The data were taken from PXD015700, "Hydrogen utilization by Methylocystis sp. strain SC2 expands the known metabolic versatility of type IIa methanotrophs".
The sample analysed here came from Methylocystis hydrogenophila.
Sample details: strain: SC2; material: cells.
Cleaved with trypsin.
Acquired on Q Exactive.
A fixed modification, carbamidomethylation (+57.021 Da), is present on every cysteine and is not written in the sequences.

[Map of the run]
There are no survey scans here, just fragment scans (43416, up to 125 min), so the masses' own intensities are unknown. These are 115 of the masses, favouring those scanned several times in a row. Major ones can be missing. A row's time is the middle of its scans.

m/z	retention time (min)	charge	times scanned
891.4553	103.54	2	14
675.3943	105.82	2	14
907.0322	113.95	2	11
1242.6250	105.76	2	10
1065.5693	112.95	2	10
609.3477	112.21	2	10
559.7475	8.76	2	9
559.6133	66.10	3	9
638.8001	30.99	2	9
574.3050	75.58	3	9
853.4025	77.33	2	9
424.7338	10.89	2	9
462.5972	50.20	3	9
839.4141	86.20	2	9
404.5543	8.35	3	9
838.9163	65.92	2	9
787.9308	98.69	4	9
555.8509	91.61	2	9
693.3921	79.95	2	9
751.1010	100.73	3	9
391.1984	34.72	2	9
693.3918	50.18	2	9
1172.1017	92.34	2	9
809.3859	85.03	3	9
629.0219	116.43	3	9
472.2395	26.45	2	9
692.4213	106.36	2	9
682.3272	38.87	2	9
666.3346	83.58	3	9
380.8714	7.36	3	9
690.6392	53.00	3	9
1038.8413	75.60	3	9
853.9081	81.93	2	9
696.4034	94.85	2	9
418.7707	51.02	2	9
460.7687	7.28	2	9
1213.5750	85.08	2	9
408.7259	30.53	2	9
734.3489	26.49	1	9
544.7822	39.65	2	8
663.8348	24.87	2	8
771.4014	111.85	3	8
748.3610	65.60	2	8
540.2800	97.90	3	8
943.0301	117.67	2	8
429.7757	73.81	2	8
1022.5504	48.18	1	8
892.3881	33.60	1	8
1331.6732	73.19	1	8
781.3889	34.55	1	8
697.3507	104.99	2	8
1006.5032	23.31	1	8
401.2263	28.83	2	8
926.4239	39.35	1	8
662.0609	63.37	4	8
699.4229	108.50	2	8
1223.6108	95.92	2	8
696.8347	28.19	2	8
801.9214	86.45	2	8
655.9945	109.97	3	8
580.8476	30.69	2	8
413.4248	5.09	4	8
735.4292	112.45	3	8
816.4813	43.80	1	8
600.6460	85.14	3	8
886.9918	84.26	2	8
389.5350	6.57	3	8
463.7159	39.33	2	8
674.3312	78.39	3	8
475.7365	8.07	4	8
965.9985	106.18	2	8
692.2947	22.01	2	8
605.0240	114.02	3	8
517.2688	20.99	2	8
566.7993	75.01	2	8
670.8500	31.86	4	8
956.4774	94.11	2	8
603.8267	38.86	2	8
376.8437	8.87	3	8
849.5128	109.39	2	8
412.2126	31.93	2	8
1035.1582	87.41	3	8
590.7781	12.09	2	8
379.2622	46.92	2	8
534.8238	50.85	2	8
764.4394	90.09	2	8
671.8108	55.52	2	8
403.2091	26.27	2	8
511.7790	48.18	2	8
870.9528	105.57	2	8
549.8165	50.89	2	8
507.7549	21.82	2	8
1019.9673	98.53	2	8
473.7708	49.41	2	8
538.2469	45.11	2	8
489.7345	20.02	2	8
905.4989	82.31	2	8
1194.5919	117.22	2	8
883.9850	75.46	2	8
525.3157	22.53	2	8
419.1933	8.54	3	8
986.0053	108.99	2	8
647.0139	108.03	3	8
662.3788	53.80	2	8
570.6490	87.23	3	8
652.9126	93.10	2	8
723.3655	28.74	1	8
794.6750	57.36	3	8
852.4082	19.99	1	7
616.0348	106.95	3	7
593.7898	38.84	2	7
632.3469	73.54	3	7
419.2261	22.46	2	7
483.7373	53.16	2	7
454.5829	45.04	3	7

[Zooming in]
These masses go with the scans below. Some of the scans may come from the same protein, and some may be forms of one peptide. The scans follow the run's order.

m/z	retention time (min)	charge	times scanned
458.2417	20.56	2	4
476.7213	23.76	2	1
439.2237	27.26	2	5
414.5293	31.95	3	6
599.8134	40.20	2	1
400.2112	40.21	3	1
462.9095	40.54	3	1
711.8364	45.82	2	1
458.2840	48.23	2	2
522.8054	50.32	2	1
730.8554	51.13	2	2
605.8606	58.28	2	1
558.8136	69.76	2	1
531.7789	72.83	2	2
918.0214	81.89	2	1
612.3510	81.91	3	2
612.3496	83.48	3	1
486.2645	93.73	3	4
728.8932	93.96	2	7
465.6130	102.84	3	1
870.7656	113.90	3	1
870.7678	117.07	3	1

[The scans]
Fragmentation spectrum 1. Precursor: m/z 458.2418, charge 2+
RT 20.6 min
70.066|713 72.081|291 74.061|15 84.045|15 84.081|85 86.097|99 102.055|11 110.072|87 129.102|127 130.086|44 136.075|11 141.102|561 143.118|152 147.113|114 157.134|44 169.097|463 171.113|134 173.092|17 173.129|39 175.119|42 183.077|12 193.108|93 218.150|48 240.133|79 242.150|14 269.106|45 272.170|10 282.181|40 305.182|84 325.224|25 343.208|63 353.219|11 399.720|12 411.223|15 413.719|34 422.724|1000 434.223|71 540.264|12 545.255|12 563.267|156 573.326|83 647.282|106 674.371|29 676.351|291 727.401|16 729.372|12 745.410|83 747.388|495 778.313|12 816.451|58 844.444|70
Fragment annotation: no ion series assigned
Sequence: no confident match
Some peaks fit a peptide that may have been co-isolated: VAATPETVK, 2+, precursor 458.26. Ions: 147.113 y1, 171.113 b2, 242.150 b3, 573.326 y5, 674.371 y6, 745.410 y7, 816.451 y8

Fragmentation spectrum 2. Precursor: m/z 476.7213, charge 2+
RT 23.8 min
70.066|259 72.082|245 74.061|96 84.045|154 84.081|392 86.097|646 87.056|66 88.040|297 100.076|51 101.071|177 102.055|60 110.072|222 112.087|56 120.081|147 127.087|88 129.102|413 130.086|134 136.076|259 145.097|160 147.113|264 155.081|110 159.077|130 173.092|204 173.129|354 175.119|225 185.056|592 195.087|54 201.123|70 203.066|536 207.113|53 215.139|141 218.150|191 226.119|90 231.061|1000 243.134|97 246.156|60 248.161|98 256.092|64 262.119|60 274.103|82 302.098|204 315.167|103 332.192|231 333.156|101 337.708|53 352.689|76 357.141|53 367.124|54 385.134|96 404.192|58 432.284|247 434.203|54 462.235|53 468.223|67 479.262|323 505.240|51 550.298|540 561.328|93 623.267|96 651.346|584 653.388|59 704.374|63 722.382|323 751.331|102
Fragment annotation: 74.061 immonium T, 84.081 immonium K-NH3, 87.056 immonium N, 88.040 a1, 120.081 immonium F, 129.102 y1-H2O, 130.086 y1-NH3, 145.097 internal AT-CO, 147.113 y1, 155.081 internal AT-H2O, 173.092 internal AT, 201.123 y2-NH3, 203.066 a2, 218.150 y2, 231.061 b2, 262.119 internal FN, 274.103 a3, 302.098 b3, 315.167 y3-NH3, 332.192 y3, 333.156 internal AFN, 352.689 y7-H2O^2+, 385.134 b4-H2O, 404.192 internal AFNA, 434.203 internal TAFN, 462.235 y4-NH3, 479.262 y4, 550.298 y5, 651.346 y6, 704.374 y7-H2O, 722.382 y7
Sequence: DDATAFNAK, near certain, 99%
Protein: Phosphoribosylaminoimidazole-succinocarboxamide synthase (purC, A0A3G8M972, Methylocystis rosea)

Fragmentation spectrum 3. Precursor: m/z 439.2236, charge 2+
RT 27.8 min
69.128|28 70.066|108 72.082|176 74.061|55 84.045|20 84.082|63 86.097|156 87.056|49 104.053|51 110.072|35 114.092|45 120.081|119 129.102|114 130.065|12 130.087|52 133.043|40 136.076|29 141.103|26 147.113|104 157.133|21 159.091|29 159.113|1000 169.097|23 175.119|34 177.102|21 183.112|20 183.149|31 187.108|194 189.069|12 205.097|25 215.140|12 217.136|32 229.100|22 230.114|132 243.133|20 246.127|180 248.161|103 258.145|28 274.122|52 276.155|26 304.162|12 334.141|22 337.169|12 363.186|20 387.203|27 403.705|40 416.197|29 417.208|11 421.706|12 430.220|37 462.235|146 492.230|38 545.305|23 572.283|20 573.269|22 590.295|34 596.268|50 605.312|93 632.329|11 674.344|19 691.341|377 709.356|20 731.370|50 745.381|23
Fragment annotation: 72.082 immonium V, 74.061 immonium T, 84.045 immonium E-H2O, 84.082 immonium K-NH3, 129.102 y1-H2O, 130.087 y1-NH3, 147.113 y1, 159.091 immonium W, 159.113 a2, 169.097 b2-H2O, 187.108 b2, 230.114 internal TQ, 258.145 y2-H2O, 276.155 y2, 337.169 y5-H2O^2+, 430.220 precursor-H2O^2+, 462.235 y3, 572.283 y4-H2O, 573.269 y4-NH3, 590.295 y4, 691.341 y5
Sequence: SVTQWEK, near certain, 99%
Protein: Uncharacterized protein (F7D13_04395, A0ABX6EHI9, Methylocystis rosea)

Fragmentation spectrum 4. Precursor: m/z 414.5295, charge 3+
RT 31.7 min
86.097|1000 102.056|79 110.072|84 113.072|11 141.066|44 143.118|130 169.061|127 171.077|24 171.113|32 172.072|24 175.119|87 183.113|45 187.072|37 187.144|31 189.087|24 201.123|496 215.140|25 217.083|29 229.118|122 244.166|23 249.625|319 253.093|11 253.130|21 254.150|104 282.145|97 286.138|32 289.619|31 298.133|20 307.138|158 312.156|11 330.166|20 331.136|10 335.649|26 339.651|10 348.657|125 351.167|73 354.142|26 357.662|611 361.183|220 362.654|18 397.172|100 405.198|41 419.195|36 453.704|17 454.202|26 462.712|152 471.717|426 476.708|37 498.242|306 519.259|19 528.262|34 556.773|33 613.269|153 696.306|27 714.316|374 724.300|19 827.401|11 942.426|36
Fragment annotation: 86.097 immonium L/I, 102.056 a1, 110.072 immonium H, 143.118 internal GL-CO, 169.061 b2-H2O, 171.113 internal GL, 175.119 y1, 187.072 b2, 187.144 internal IT-CO, 189.087 internal TD-CO, 201.123 internal LD-CO, 215.140 internal IT, 217.083 internal TD, 229.118 internal LD, 249.625 y4^2+, 253.093 internal DH, 282.145 b3-H2O, 286.138 internal GLD, 298.133 y5-H2O^2+, 307.138 y5^2+, 312.156 internal DIT-H2O, 330.166 internal DIT, 348.657 y6-H2O^2+, 354.142 internal TDH, 357.662 y6^2+, 361.183 y3, 397.172 b4-H2O, 405.198 y7-H2O^2+, 462.712 y8-H2O^2+, 471.717 y8^2+, 498.242 y4, 519.259 y9-H2O^2+, 528.262 b5, 556.773 y10^2+, 613.269 y5, 696.306 y6-H2O, 714.316 y6, 827.401 y7, 942.426 y8
Sequence: EGLDITDHGER, near certain, 99%
Protein: Ammonium transporter (F7D13_02630, A0ABX6EFX1, Methylocystis rosea)

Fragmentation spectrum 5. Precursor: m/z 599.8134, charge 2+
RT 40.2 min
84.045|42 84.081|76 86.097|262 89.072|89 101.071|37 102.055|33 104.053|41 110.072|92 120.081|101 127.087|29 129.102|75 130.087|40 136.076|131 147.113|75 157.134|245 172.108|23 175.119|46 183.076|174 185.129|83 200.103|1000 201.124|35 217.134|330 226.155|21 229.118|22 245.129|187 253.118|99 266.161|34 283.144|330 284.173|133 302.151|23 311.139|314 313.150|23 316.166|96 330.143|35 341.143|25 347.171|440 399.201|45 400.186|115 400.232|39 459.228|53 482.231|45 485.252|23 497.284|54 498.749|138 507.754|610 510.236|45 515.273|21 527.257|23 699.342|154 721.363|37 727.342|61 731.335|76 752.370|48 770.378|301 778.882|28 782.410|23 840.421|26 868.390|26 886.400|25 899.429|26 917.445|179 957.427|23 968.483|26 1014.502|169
Fragment annotation: 84.045 immonium Q-NH3, 84.081 immonium K-NH3, 86.097 immonium L/I, 101.071 immonium Q, 110.072 immonium H, 120.081 immonium F, 129.102 y1-H2O, 130.087 y1-NH3, 147.113 y1, 157.134 a2, 185.129 b2, 266.161 y2-H2O, 284.173 y2, 316.166 internal PFA, 399.201 y3, 459.228 y8^2+, 498.749 y9-H2O^2+, 507.754 y9^2+, 510.236 y4-NH3, 527.257 y4, 699.342 y6, 752.370 y7-H2O, 770.378 y7, 899.429 y8-H2O, 917.445 y8, 1014.502 y9
Sequence: ALPFATAQDHK, near certain, 98%
Protein: Phosphoribosylamine--glycine ligase (purD, A0ABX6EJS2, Methylocystis rosea)

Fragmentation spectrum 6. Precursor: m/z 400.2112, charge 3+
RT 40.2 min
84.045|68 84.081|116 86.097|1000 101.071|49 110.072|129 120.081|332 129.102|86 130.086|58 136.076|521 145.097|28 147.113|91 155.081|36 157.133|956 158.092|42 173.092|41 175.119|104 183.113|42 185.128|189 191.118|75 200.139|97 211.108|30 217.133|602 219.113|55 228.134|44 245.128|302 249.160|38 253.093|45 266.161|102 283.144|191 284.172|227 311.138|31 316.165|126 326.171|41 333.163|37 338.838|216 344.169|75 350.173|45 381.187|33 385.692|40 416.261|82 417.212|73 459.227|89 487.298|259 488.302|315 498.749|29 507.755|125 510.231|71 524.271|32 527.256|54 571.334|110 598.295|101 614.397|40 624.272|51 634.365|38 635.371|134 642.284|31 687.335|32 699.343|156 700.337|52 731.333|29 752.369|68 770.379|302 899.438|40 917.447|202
Same neutral mass as scan 5, at another charge and at about the same time. Shared peaks include that scan's y1, y2, y4, y6, y7, y8, y8^2+ and y9^2+.
Fragment annotation: 84.045 immonium Q-NH3, 84.081 immonium K-NH3, 86.097 immonium L/I, 101.071 immonium Q, 110.072 immonium H, 120.081 immonium F, 129.102 y1-H2O, 130.086 y1-NH3, 145.097 internal AT-CO, 147.113 y1, 155.081 internal AT-H2O, 157.133 a2, 173.092 internal AT, 185.128 b2, 191.118 internal FA-CO, 217.133 internal PF-CO, 219.113 internal FA, 245.128 internal PF, 253.093 internal DH, 266.161 y2-H2O, 284.172 y2, 316.165 internal PFA, 338.838 y9^3+, 350.173 y6^2+, 381.187 y3-H2O, 385.692 y7^2+, 417.212 internal PFAT, 459.227 y8^2+, 498.749 y9-H2O^2+, 507.755 y9^2+, 510.231 y4-NH3, 527.256 y4, 598.295 y5, 699.343 y6, 752.369 y7-H2O, 770.379 y7, 899.438 y8-H2O, 917.447 y8
Sequence: ALPFATAQDHK, near certain, 99%
Protein: Phosphoribosylamine--glycine ligase (purD, A0ABX6EJS2, Methylocystis rosea)

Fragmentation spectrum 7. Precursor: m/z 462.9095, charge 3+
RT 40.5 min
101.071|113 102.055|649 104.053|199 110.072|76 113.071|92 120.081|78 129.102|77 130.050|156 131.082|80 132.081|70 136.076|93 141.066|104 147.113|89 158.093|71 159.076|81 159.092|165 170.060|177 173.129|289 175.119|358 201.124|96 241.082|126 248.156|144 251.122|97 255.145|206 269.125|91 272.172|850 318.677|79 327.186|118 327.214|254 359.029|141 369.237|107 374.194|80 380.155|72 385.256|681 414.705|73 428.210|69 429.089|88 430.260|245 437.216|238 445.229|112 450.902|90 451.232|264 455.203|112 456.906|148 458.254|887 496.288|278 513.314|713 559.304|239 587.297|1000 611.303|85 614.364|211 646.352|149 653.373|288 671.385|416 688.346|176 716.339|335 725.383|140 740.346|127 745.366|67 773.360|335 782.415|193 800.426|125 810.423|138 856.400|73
Fragment annotation: 101.071 immonium Q, 102.055 immonium E, 104.053 immonium M, 131.082 internal GT-CO, 141.066 internal GT-H2O, 158.093 y1-NH3, 159.076 internal GT, 175.119 y1, 255.145 y2-NH3, 272.172 y2, 327.214 b3, 385.256 y3, 430.260 a4, 456.906 precursor-H2O^3+, 458.254 b4, 496.288 y4-NH3, 513.314 y4, 559.304 a5, 587.297 b5, 614.364 y5, 653.373 y6-H2O, 671.385 y6, 688.346 a6, 716.339 b6, 745.366 a7, 773.360 b7, 782.415 y7-H2O, 800.426 y7, 856.400 b8-H2O
Sequence: RLGMEEGTQLPR, near certain, 99%
Protein: Phosphoribosylaminoimidazole-succinocarboxamide synthase (purC, A0A3G8M972, Methylocystis rosea)

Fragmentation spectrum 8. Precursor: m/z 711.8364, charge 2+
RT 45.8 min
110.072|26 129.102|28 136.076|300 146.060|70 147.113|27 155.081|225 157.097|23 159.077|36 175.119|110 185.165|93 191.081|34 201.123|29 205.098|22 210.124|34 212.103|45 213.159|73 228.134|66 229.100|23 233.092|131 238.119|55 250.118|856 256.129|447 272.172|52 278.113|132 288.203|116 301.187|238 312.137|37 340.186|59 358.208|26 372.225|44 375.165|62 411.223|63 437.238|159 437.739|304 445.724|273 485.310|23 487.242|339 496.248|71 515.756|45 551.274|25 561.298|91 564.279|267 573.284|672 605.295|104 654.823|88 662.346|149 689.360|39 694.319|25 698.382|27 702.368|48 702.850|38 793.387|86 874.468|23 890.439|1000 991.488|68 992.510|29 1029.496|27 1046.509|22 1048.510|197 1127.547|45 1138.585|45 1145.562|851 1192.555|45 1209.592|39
Fragment annotation: 136.076 immonium Y, 155.081 internal PG, 159.077 internal GT, 175.119 y1, 229.100 internal PM, 238.119 internal PGT-H2O, 250.118 a2, 256.129 internal PGT, 278.113 b2, 288.203 y2, 375.165 b3, 445.724 y8^2+, 496.248 y9^2+, 515.756 y10-H2O^2+, 561.298 y5, 564.279 y11-H2O^2+, 573.284 y11^2+, 662.346 y6, 793.387 y7, 890.439 y8, 991.488 y9, 1048.510 y10, 1127.547 y11-H2O, 1145.562 y11
Sequence: NYPGTPMTGSEIR, near certain, 99%
Protein: Phosphoribosylamine--glycine ligase (purD, A0ABX6EJS2, Methylocystis rosea)

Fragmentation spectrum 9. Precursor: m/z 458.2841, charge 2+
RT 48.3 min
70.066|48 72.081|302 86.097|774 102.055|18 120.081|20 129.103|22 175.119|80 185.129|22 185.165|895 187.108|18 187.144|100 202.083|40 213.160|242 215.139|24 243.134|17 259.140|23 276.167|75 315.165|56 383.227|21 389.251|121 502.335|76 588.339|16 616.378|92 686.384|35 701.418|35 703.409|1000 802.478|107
Fragment annotation: 72.081 immonium V, 86.097 immonium L/I, 175.119 y1, 185.165 a2, 187.108 internal VS, 187.144 internal IT-CO, 202.083 internal SN, 213.160 b2, 215.139 internal IT, 259.140 y2-NH3, 276.167 y2, 315.165 internal SNL, 389.251 y3, 502.335 y4, 616.378 y5, 686.384 y6-NH3, 703.409 y6, 802.478 y7
Sequence: LVSNLITR, near certain, 99%
Protein: Ribose-phosphate pyrophosphokinase (prs, A0A3G8MB77, Methylocystis rosea)

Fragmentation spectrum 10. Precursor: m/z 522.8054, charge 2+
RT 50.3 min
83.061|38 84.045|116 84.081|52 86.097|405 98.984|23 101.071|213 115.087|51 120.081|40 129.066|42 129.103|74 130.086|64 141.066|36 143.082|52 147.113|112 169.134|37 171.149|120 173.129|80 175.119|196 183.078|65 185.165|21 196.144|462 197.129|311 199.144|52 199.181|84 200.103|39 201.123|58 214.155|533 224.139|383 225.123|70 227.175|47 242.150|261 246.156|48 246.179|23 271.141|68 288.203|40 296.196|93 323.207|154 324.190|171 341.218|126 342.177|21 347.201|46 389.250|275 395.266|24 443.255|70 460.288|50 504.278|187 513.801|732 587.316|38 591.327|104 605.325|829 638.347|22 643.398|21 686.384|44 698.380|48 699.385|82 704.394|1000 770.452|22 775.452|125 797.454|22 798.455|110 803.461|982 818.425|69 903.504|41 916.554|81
Fragment annotation: 84.045 immonium Q-NH3, 86.097 immonium L/I, 101.071 a1, 171.149 internal VV-CO, 173.129 internal VT-CO, 175.119 y1, 199.144 internal VV, 201.123 internal VT, 214.155 a2, 224.139 b2-H2O, 225.123 b2-NH3, 242.150 b2, 288.203 y2, 323.207 b3-H2O, 324.190 b3-NH3, 341.218 b3, 389.250 y3, 504.278 y4, 513.801 precursor-H2O^2+, 587.316 y5-H2O, 605.325 y5, 638.347 b6-H2O, 686.384 y6-H2O, 704.394 y6, 803.461 y7, 916.554 y8
Sequence: QLVVTDTIR, near certain, 99%
Protein: Ribose-phosphate pyrophosphokinase (prs, A0A3G8MB77, Methylocystis rosea)
Looks chimeric with: AAQALMLATR, 2+, precursor 523.29. Ions: 143.082 b2, 271.141 b3, 342.177 b4, 347.201 y3, 460.288 y4, 591.327 y5, 699.385 b7, 775.452 y7, 903.504 y8

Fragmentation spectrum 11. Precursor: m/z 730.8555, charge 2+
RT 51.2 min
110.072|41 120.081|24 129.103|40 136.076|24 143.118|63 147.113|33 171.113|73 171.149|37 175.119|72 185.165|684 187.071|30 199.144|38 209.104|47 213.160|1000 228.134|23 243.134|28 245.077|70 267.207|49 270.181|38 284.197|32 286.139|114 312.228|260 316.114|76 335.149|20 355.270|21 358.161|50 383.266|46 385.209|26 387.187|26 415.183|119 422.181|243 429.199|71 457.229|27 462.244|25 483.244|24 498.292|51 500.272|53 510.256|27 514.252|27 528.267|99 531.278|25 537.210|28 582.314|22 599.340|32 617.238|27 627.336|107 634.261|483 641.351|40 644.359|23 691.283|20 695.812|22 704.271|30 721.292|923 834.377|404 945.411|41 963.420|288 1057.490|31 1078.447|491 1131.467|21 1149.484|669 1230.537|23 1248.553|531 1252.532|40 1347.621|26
Fragment annotation: 143.118 internal VA-CO, 171.113 internal VA, 171.149 internal VV-CO, 175.119 y1, 185.165 a2, 187.071 internal AD, 199.144 internal VV, 213.160 b2, 243.134 internal EI, 245.077 internal DE, 270.181 internal VVA, 286.139 internal VAD, 312.228 b3, 316.114 internal ADE, 335.149 y2, 355.270 a4, 358.161 internal DEI, 383.266 b4, 385.209 internal VVAD, 415.183 internal VADE, 422.181 y3, 429.199 internal ADEI, 498.292 b5, 537.210 y4, 599.340 a6, 617.238 y5-NH3, 627.336 b6, 634.261 y5, 704.271 y6-NH3, 721.292 y6, 834.377 y7, 945.411 y8-H2O, 963.420 y8, 1078.447 y9, 1131.467 y10-H2O, 1149.484 y10, 1230.537 y11-H2O, 1248.553 y11, 1347.621 y12
Sequence: IVVADEISPDSCR, near certain, 99%
Protein: Phosphoribosylaminoimidazole-succinocarboxamide synthase (purC, A0A3G8M972, Methylocystis rosea)

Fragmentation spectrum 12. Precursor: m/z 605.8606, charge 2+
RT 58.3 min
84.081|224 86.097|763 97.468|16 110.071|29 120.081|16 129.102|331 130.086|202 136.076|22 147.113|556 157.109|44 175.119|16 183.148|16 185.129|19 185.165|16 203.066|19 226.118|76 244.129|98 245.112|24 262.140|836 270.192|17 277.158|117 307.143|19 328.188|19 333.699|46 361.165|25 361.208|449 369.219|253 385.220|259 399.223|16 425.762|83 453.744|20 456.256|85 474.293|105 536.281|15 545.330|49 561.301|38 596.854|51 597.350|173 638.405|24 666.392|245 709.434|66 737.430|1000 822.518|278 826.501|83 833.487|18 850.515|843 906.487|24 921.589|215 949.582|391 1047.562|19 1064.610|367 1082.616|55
Fragment annotation: 84.081 immonium K-NH3, 86.097 immonium L/I, 129.102 y1-H2O, 130.086 y1-NH3, 147.113 y1, 185.129 internal LA, 244.129 y2-H2O, 245.112 y2-NH3, 262.140 y2, 270.192 b2, 277.158 b5^2+, 328.188 internal IVD, 333.699 b6^2+, 361.208 y3, 369.219 b7^2+, 385.220 b3, 399.223 internal AIVD, 425.762 b8^2+, 456.256 b4, 474.293 y4, 536.281 b5-NH3, 545.330 y5, 596.854 precursor-H2O^2+, 597.350 precursor-NH3^2+, 666.392 b6, 709.434 a7, 737.430 b7, 822.518 a8, 826.501 y8, 833.487 b8-NH3, 850.515 b8, 921.589 a9, 949.582 b9, 1064.610 b10
Sequence: RIDAPLAIVDK, near certain, 99%
Protein: Ribose-phosphate pyrophosphokinase (prs, A0A3G8MB77, Methylocystis rosea)

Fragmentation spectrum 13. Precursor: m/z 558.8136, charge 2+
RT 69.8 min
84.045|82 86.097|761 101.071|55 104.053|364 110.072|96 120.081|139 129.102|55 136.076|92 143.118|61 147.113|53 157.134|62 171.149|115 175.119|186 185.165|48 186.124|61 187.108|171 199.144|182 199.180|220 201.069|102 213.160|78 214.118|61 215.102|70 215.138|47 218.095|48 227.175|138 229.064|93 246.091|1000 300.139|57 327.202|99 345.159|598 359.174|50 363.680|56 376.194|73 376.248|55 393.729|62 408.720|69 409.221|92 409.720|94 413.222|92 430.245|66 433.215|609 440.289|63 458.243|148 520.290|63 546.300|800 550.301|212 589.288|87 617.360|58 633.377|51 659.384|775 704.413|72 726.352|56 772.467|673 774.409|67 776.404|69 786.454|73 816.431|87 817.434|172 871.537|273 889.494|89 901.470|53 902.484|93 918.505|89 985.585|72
Fragment annotation: 86.097 immonium L/I, 104.053 immonium M, 175.119 y1, 185.165 internal VL-CO, 186.124 internal NV-CO, 199.180 internal LL-CO, 213.160 internal VL, 214.118 internal NV, 218.095 a2, 227.175 internal LL, 229.064 b2-NH3, 246.091 b2, 327.202 internal NVL, 345.159 b3, 376.194 y4, 430.245 a4, 433.215 y5, 440.289 internal NVLL, 458.243 b4, 546.300 y6, 550.301 precursor-NH3^2+, 659.384 y7, 772.467 y8, 871.537 y9, 985.585 y10
Sequence: MNVLLIGSGGR, near certain, 99%
Protein: Phosphoribosylamine--glycine ligase (purD, A0ABX6EJS2, Methylocystis rosea)

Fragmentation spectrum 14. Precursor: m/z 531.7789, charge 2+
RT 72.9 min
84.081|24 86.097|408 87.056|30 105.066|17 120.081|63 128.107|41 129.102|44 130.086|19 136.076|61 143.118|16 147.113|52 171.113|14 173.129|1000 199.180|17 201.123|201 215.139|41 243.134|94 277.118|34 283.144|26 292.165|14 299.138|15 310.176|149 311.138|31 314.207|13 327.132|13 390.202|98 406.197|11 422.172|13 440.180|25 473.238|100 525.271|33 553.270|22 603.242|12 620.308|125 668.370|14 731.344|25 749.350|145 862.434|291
Fragment annotation: 84.081 immonium K-NH3, 86.097 immonium L/I, 120.081 immonium F, 129.102 y1-H2O, 130.086 y1-NH3, 136.076 immonium Y, 147.113 y1, 173.129 a2, 201.123 b2, 215.139 internal IE-CO, 243.134 internal IE, 277.118 internal EF, 283.144 internal FY-CO, 292.165 y2-H2O, 299.138 internal YY-CO, 310.176 y2, 311.138 internal FY, 314.207 b3, 327.132 internal YY, 390.202 internal IEF, 422.172 internal EFY-H2O, 440.180 internal EFY, 473.238 y3, 603.242 internal EFYY, 620.308 y4, 731.344 y5-H2O, 749.350 y5, 862.434 y6
Sequence: SIIEFYYK, near certain, 99%
Protein: Phosphoribosylaminoimidazole-succinocarboxamide synthase (purC, A0A3G8M972, Methylocystis rosea)

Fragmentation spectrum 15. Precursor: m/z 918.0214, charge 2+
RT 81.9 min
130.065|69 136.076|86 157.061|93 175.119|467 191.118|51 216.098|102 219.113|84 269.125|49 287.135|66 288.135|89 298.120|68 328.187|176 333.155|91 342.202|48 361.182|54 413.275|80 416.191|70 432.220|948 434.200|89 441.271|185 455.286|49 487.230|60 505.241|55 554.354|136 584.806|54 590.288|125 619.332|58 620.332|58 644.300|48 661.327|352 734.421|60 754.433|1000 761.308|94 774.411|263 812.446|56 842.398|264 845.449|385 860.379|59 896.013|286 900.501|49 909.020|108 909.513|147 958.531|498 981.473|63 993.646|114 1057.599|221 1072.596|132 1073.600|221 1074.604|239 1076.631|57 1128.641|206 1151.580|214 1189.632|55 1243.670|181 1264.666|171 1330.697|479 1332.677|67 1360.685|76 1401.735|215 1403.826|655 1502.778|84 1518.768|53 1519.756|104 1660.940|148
Fragment annotation: no ion series assigned
Sequence: no peptide assigned

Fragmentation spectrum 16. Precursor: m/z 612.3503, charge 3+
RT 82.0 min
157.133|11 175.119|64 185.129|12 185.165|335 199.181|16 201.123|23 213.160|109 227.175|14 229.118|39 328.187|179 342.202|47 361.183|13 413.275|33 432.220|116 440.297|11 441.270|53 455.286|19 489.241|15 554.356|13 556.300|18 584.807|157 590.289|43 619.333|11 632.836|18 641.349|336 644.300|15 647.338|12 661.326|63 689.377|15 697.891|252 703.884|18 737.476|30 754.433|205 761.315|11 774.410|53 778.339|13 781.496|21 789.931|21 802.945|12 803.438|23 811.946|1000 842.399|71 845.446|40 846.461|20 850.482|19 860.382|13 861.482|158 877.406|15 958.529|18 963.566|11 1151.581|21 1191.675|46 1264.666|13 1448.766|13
Fragment annotation: no ion series assigned
Sequence: unidentified

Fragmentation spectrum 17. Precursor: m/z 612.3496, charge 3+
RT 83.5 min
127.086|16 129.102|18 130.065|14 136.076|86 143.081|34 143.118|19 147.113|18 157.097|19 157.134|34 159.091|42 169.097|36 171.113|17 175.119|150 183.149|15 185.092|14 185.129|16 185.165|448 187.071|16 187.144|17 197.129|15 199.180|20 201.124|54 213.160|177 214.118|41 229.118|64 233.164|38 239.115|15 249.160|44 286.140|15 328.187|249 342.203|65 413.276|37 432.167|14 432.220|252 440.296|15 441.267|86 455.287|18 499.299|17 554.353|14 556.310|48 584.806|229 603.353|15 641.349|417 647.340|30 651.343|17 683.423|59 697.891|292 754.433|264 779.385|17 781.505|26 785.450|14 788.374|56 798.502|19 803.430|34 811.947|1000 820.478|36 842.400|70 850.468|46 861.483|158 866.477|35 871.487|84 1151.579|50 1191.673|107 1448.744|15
Fragment annotation: no ion series assigned
Sequence: none found

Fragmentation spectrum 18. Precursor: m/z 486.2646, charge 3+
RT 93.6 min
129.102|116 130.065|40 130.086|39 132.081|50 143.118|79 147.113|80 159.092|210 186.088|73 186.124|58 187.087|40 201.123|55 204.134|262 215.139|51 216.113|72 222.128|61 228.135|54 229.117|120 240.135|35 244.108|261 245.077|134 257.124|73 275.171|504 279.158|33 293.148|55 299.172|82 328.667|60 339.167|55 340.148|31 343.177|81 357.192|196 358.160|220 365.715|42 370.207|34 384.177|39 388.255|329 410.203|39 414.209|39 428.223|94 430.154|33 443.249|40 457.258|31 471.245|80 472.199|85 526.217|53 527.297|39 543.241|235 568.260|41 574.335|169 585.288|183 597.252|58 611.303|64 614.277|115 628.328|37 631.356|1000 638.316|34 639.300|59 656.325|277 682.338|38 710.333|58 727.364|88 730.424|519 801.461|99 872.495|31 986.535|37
Fragment annotation: 129.102 y1-H2O, 130.086 y1-NH3, 147.113 y1, 159.092 immonium W, 186.088 internal NA, 186.124 y2-H2O, 201.123 a2, 204.134 y2, 216.113 internal GW-CO, 228.135 internal IN, 229.117 b2, 244.108 internal GW, 245.077 internal DE, 257.124 internal NAA, 275.171 y3, 279.158 y5-NH3^2+, 299.172 internal INA, 340.148 b3-H2O, 343.177 internal VGW, 357.192 internal GWL, 358.160 b3, 365.715 y7^2+, 370.207 internal INAA, 388.255 y4, 443.249 a4, 471.245 b4, 568.260 b5-NH3, 574.335 y5, 585.288 b5, 628.328 a6, 631.356 y6, 638.316 b6-H2O, 639.300 b6-NH3, 656.325 b6, 710.333 b7-NH3, 727.364 b7, 730.424 y7, 801.461 y8, 872.495 y9, 986.535 y10
Sequence: IDEINAAVGWLAGK, near certain, 99%
Protein: Ammonium transporter (F7D13_02630, A0ABX6EFX1, Methylocystis rosea)

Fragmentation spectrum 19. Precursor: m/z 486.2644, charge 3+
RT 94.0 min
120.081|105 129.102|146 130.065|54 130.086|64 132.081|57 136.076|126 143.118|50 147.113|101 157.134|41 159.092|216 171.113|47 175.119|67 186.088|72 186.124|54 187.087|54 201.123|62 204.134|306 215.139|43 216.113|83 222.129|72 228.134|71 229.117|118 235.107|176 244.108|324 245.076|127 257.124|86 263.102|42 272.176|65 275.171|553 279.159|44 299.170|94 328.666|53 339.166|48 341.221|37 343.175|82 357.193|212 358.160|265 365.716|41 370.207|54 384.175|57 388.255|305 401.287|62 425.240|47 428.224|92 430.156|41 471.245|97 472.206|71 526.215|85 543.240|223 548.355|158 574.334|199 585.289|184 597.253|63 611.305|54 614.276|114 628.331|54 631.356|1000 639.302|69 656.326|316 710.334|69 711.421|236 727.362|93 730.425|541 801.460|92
Same precursor as scan 18 and at about the same time. The peaks in common include that scan's y2, y3, y4, y5, y6, y7, y7^2+ and y8.
Fragment annotation: 129.102 y1-H2O, 130.086 y1-NH3, 143.118 internal AV-CO, 147.113 y1, 159.092 immonium W, 171.113 internal AV, 186.088 internal NA, 186.124 y2-H2O, 201.123 a2, 204.134 y2, 216.113 internal GW-CO, 228.134 internal IN, 229.117 b2, 244.108 internal GW, 245.076 internal DE, 257.124 internal NAA, 275.171 y3, 279.159 y5-NH3^2+, 299.170 internal INA, 343.175 internal VGW, 357.193 internal GWL, 358.160 b3, 365.716 y7^2+, 370.207 internal INAA, 388.255 y4, 471.245 b4, 472.206 internal DEIN, 574.334 y5, 585.289 b5, 628.331 a6, 631.356 y6, 639.302 b6-NH3, 656.326 b6, 710.334 b7-NH3, 727.362 b7, 730.425 y7, 801.460 y8
Sequence: IDEINAAVGWLAGK, near certain, 99%
Protein: Ammonium transporter (F7D13_02630, A0ABX6EFX1, Methylocystis rosea)

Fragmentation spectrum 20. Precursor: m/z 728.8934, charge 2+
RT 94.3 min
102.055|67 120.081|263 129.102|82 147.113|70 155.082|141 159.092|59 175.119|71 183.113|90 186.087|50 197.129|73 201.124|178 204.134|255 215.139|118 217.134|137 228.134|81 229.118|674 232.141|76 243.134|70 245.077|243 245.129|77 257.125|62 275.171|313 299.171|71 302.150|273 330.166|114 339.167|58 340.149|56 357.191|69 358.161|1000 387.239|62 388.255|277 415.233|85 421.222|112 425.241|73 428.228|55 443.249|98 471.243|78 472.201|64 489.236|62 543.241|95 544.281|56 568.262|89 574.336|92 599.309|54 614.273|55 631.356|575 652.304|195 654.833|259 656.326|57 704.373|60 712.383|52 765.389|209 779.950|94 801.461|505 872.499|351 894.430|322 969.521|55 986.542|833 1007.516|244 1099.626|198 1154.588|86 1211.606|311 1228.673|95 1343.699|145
The same neutral mass as scan 18, in a different charge state. The peaks in common include that scan's y2, y3, y4, y5, y6, y8, y9 and y10.
Fragment annotation: 102.055 immonium E, 129.102 y1-H2O, 147.113 y1, 159.092 immonium W, 186.087 internal NA, 201.124 a2, 204.134 y2, 215.139 internal EI-CO, 228.134 internal IN, 229.118 b2, 243.134 internal EI, 245.077 internal DE, 257.125 internal NAA, 275.171 y3, 299.171 internal INA, 330.166 a3, 340.149 b3-H2O, 357.191 internal GWL, 358.161 b3, 388.255 y4, 428.228 internal GWLA, 443.249 a4, 471.243 b4, 472.201 internal DEIN, 568.262 b5-NH3, 574.336 y5, 631.356 y6, 656.326 b6, 801.461 y8, 872.499 y9, 969.521 y10-NH3, 986.542 y10, 1099.626 y11, 1228.673 y12, 1343.699 y13
Sequence: IDEINAAVGWLAGK, near certain, 99%
Protein: Ammonium transporter (F7D13_02630, A0ABX6EFX1, Methylocystis rosea)
Looks chimeric with: FPGFLELYQEGR, 2+, precursor 728.37. Ions: 175.119 y1, 232.141 y2, 245.129 b2, 302.150 b3, 652.304 y5, 765.389 y6, 894.430 y7, 1007.516 y8, 1154.588 y9, 1211.606 y10

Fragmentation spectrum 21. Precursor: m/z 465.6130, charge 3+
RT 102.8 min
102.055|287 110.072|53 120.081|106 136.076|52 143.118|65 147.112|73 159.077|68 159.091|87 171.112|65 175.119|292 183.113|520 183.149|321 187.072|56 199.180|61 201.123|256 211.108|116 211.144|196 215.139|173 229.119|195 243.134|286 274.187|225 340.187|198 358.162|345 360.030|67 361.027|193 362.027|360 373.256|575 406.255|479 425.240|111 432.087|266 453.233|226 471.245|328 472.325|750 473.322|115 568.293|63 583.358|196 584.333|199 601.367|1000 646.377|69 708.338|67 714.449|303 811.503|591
Fragment annotation: 102.055 a1, 175.119 y1, 183.149 internal IP-CO, 201.123 a2, 211.108 b2-H2O, 211.144 internal IP, 215.139 internal EI-CO, 229.119 b2, 243.134 internal EI, 274.187 y2, 340.187 internal PLE, 358.162 b3, 373.256 y3, 406.255 y7^2+, 453.233 b4-H2O, 471.245 b4, 472.325 y4, 583.358 y5-H2O, 584.333 b5, 601.367 y5, 714.449 y6, 811.503 y7
Sequence: EVEIIPLEVVVR, near certain, 99%
Protein: Phosphoribosylaminoimidazole-succinocarboxamide synthase (purC, A0A3G8M972, Methylocystis rosea)

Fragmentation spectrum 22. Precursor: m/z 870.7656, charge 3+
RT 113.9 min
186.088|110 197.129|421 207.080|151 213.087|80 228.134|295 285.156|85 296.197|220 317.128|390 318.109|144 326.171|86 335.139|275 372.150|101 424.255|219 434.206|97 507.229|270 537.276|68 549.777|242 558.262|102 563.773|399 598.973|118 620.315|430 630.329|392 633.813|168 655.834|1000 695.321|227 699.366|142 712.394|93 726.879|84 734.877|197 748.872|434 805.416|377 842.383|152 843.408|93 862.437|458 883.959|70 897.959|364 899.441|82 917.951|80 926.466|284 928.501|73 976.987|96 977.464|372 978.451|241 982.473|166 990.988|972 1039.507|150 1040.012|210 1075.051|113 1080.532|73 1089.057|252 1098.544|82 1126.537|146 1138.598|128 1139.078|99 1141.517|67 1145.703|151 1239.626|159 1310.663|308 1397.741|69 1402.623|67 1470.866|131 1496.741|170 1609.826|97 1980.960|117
Fragment annotation: 186.088 internal AN, 197.129 internal PV, 207.080 y2, 228.134 internal LN, 285.156 internal GGGI, 296.197 internal PVV, 318.109 y3-H2O, 424.255 internal QPVV, 507.229 b10^2+, 558.262 b5, 563.773 b11^2+, 620.315 b12^2+, 655.834 b13^2+, 695.321 b6, 748.872 b14^2+, 805.416 b15^2+, 842.383 b7, 862.437 b16^2+, 897.959 b17^2+, 917.951 b18-NH3^2+, 926.466 b18^2+, 1098.544 a11, 1126.537 b11, 1239.626 b12, 1310.663 b13, 1496.741 b14, 1609.826 b15
Sequence: RDANTHFGGGILAWLNAGQPVVEGM, near certain, 99%
Protein: Rhodanese domain-containing protein (LMG27198_05450, A0A9W6LQK2, Methylocystis echinoides)

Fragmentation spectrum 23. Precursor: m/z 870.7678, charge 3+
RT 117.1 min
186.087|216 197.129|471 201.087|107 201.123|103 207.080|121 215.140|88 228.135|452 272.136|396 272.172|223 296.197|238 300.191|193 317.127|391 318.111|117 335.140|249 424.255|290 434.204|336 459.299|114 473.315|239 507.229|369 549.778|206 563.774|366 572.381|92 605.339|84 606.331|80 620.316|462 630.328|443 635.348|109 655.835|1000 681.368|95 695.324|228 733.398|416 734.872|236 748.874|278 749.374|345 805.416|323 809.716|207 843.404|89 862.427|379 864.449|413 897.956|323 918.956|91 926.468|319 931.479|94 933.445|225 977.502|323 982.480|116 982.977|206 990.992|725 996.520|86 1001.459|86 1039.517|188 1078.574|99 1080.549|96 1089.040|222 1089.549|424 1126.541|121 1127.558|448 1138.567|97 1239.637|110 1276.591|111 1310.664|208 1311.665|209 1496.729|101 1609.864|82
The same precursor as scan 22, but 3 min later. The peaks in common include scan 22's b13, b13^2+, b14, b14^2+, b15^2+, b17^2+, b18^2+ and y2.
Fragment annotation: 207.080 y2, 228.135 internal GGI, 272.136 b2, 296.197 internal PVV, 318.111 y3-H2O, 424.255 internal QPVV, 507.229 b10^2+, 563.774 b11^2+, 620.316 b12^2+, 655.835 b13^2+, 695.324 b6, 748.874 b14^2+, 749.374 b14^2+ 13C, 805.416 b15^2+, 897.956 b17^2+, 926.468 b18^2+, 1126.541 b11, 1310.664 b13, 1311.665 b13 13C, 1496.729 b14
Sequence: RDANTHFGGGILAWLNAGQPVVEGM, near certain, 99%
Protein: Rhodanese domain-containing protein (LMG27198_05450, A0A9W6LQK2, Methylocystis echinoides)

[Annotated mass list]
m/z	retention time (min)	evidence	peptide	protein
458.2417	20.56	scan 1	no label	-
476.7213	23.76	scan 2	DDATAFNAK	purC
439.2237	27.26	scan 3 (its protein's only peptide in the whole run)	SVTQWEK	Uncharacterized protein (A0ABX6EHI9) (rests on one peptide)
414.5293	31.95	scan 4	EGLDITDHGER	Ammonium transporter (A0ABX6EFX1)
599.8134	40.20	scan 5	ALPFATAQDHK	purD
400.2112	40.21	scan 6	ALPFATAQDHK	purD
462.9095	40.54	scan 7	RLGMEEGTQLPR	purC
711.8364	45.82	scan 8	NYPGTPMTGSEIR	purD
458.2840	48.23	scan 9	LVSNLITR	prs
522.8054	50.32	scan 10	QLVVTDTIR	prs
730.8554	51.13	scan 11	IVVADEISPDSCR	purC
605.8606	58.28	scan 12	RIDAPLAIVDK	prs
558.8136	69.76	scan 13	MNVLLIGSGGR	purD
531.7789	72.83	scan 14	SIIEFYYK	purC
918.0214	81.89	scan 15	no label	-
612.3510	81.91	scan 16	no label	-
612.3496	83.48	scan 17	no label	-
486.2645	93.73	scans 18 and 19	IDEINAAVGWLAGK	Ammonium transporter (A0ABX6EFX1)
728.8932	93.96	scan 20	IDEINAAVGWLAGK	Ammonium transporter (A0ABX6EFX1)
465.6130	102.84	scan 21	EVEIIPLEVVVR	purC
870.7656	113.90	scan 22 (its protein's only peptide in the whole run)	RDANTHFGGGILAWLNAGQPVVEGM	Rhodanese domain-containing protein (A0A9W6LQK2) (rests on one peptide)
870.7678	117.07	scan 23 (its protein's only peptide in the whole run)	RDANTHFGGGILAWLNAGQPVVEGM	Rhodanese domain-containing protein (A0A9W6LQK2) (rests on one peptide)

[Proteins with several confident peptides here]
- Scans 2, 7, 11, 14 and 21: 5 peptides of Phosphoribosylaminoimidazole-succinocarboxamide synthase (purC, A0A3G8M972, Methylocystis rosea). These scans cover residues 40-48, 93-104, 114-133 and 201-213 of its 264 residues.
- Scans 4, 18, 19 and 20: 2 peptides of Ammonium transporter (F7D13_02630, A0ABX6EFX1, Methylocystis rosea). These scans cover residues 219-232 and 477-487 of its 491 residues.
- Scans 5, 6, 8 and 13: 3 peptides of Phosphoribosylamine--glycine ligase (purD, A0ABX6EJS2, Methylocystis rosea). These scans cover residues 1-11, 203-213 and 336-348 of its 427 residues.
- Scans 9, 10 and 12: 3 peptides of Ribose-phosphate pyrophosphokinase (prs, A0A3G8MB77, Methylocystis rosea). These scans cover residues 108-115, 180-190 and 264-272 of its 310 residues.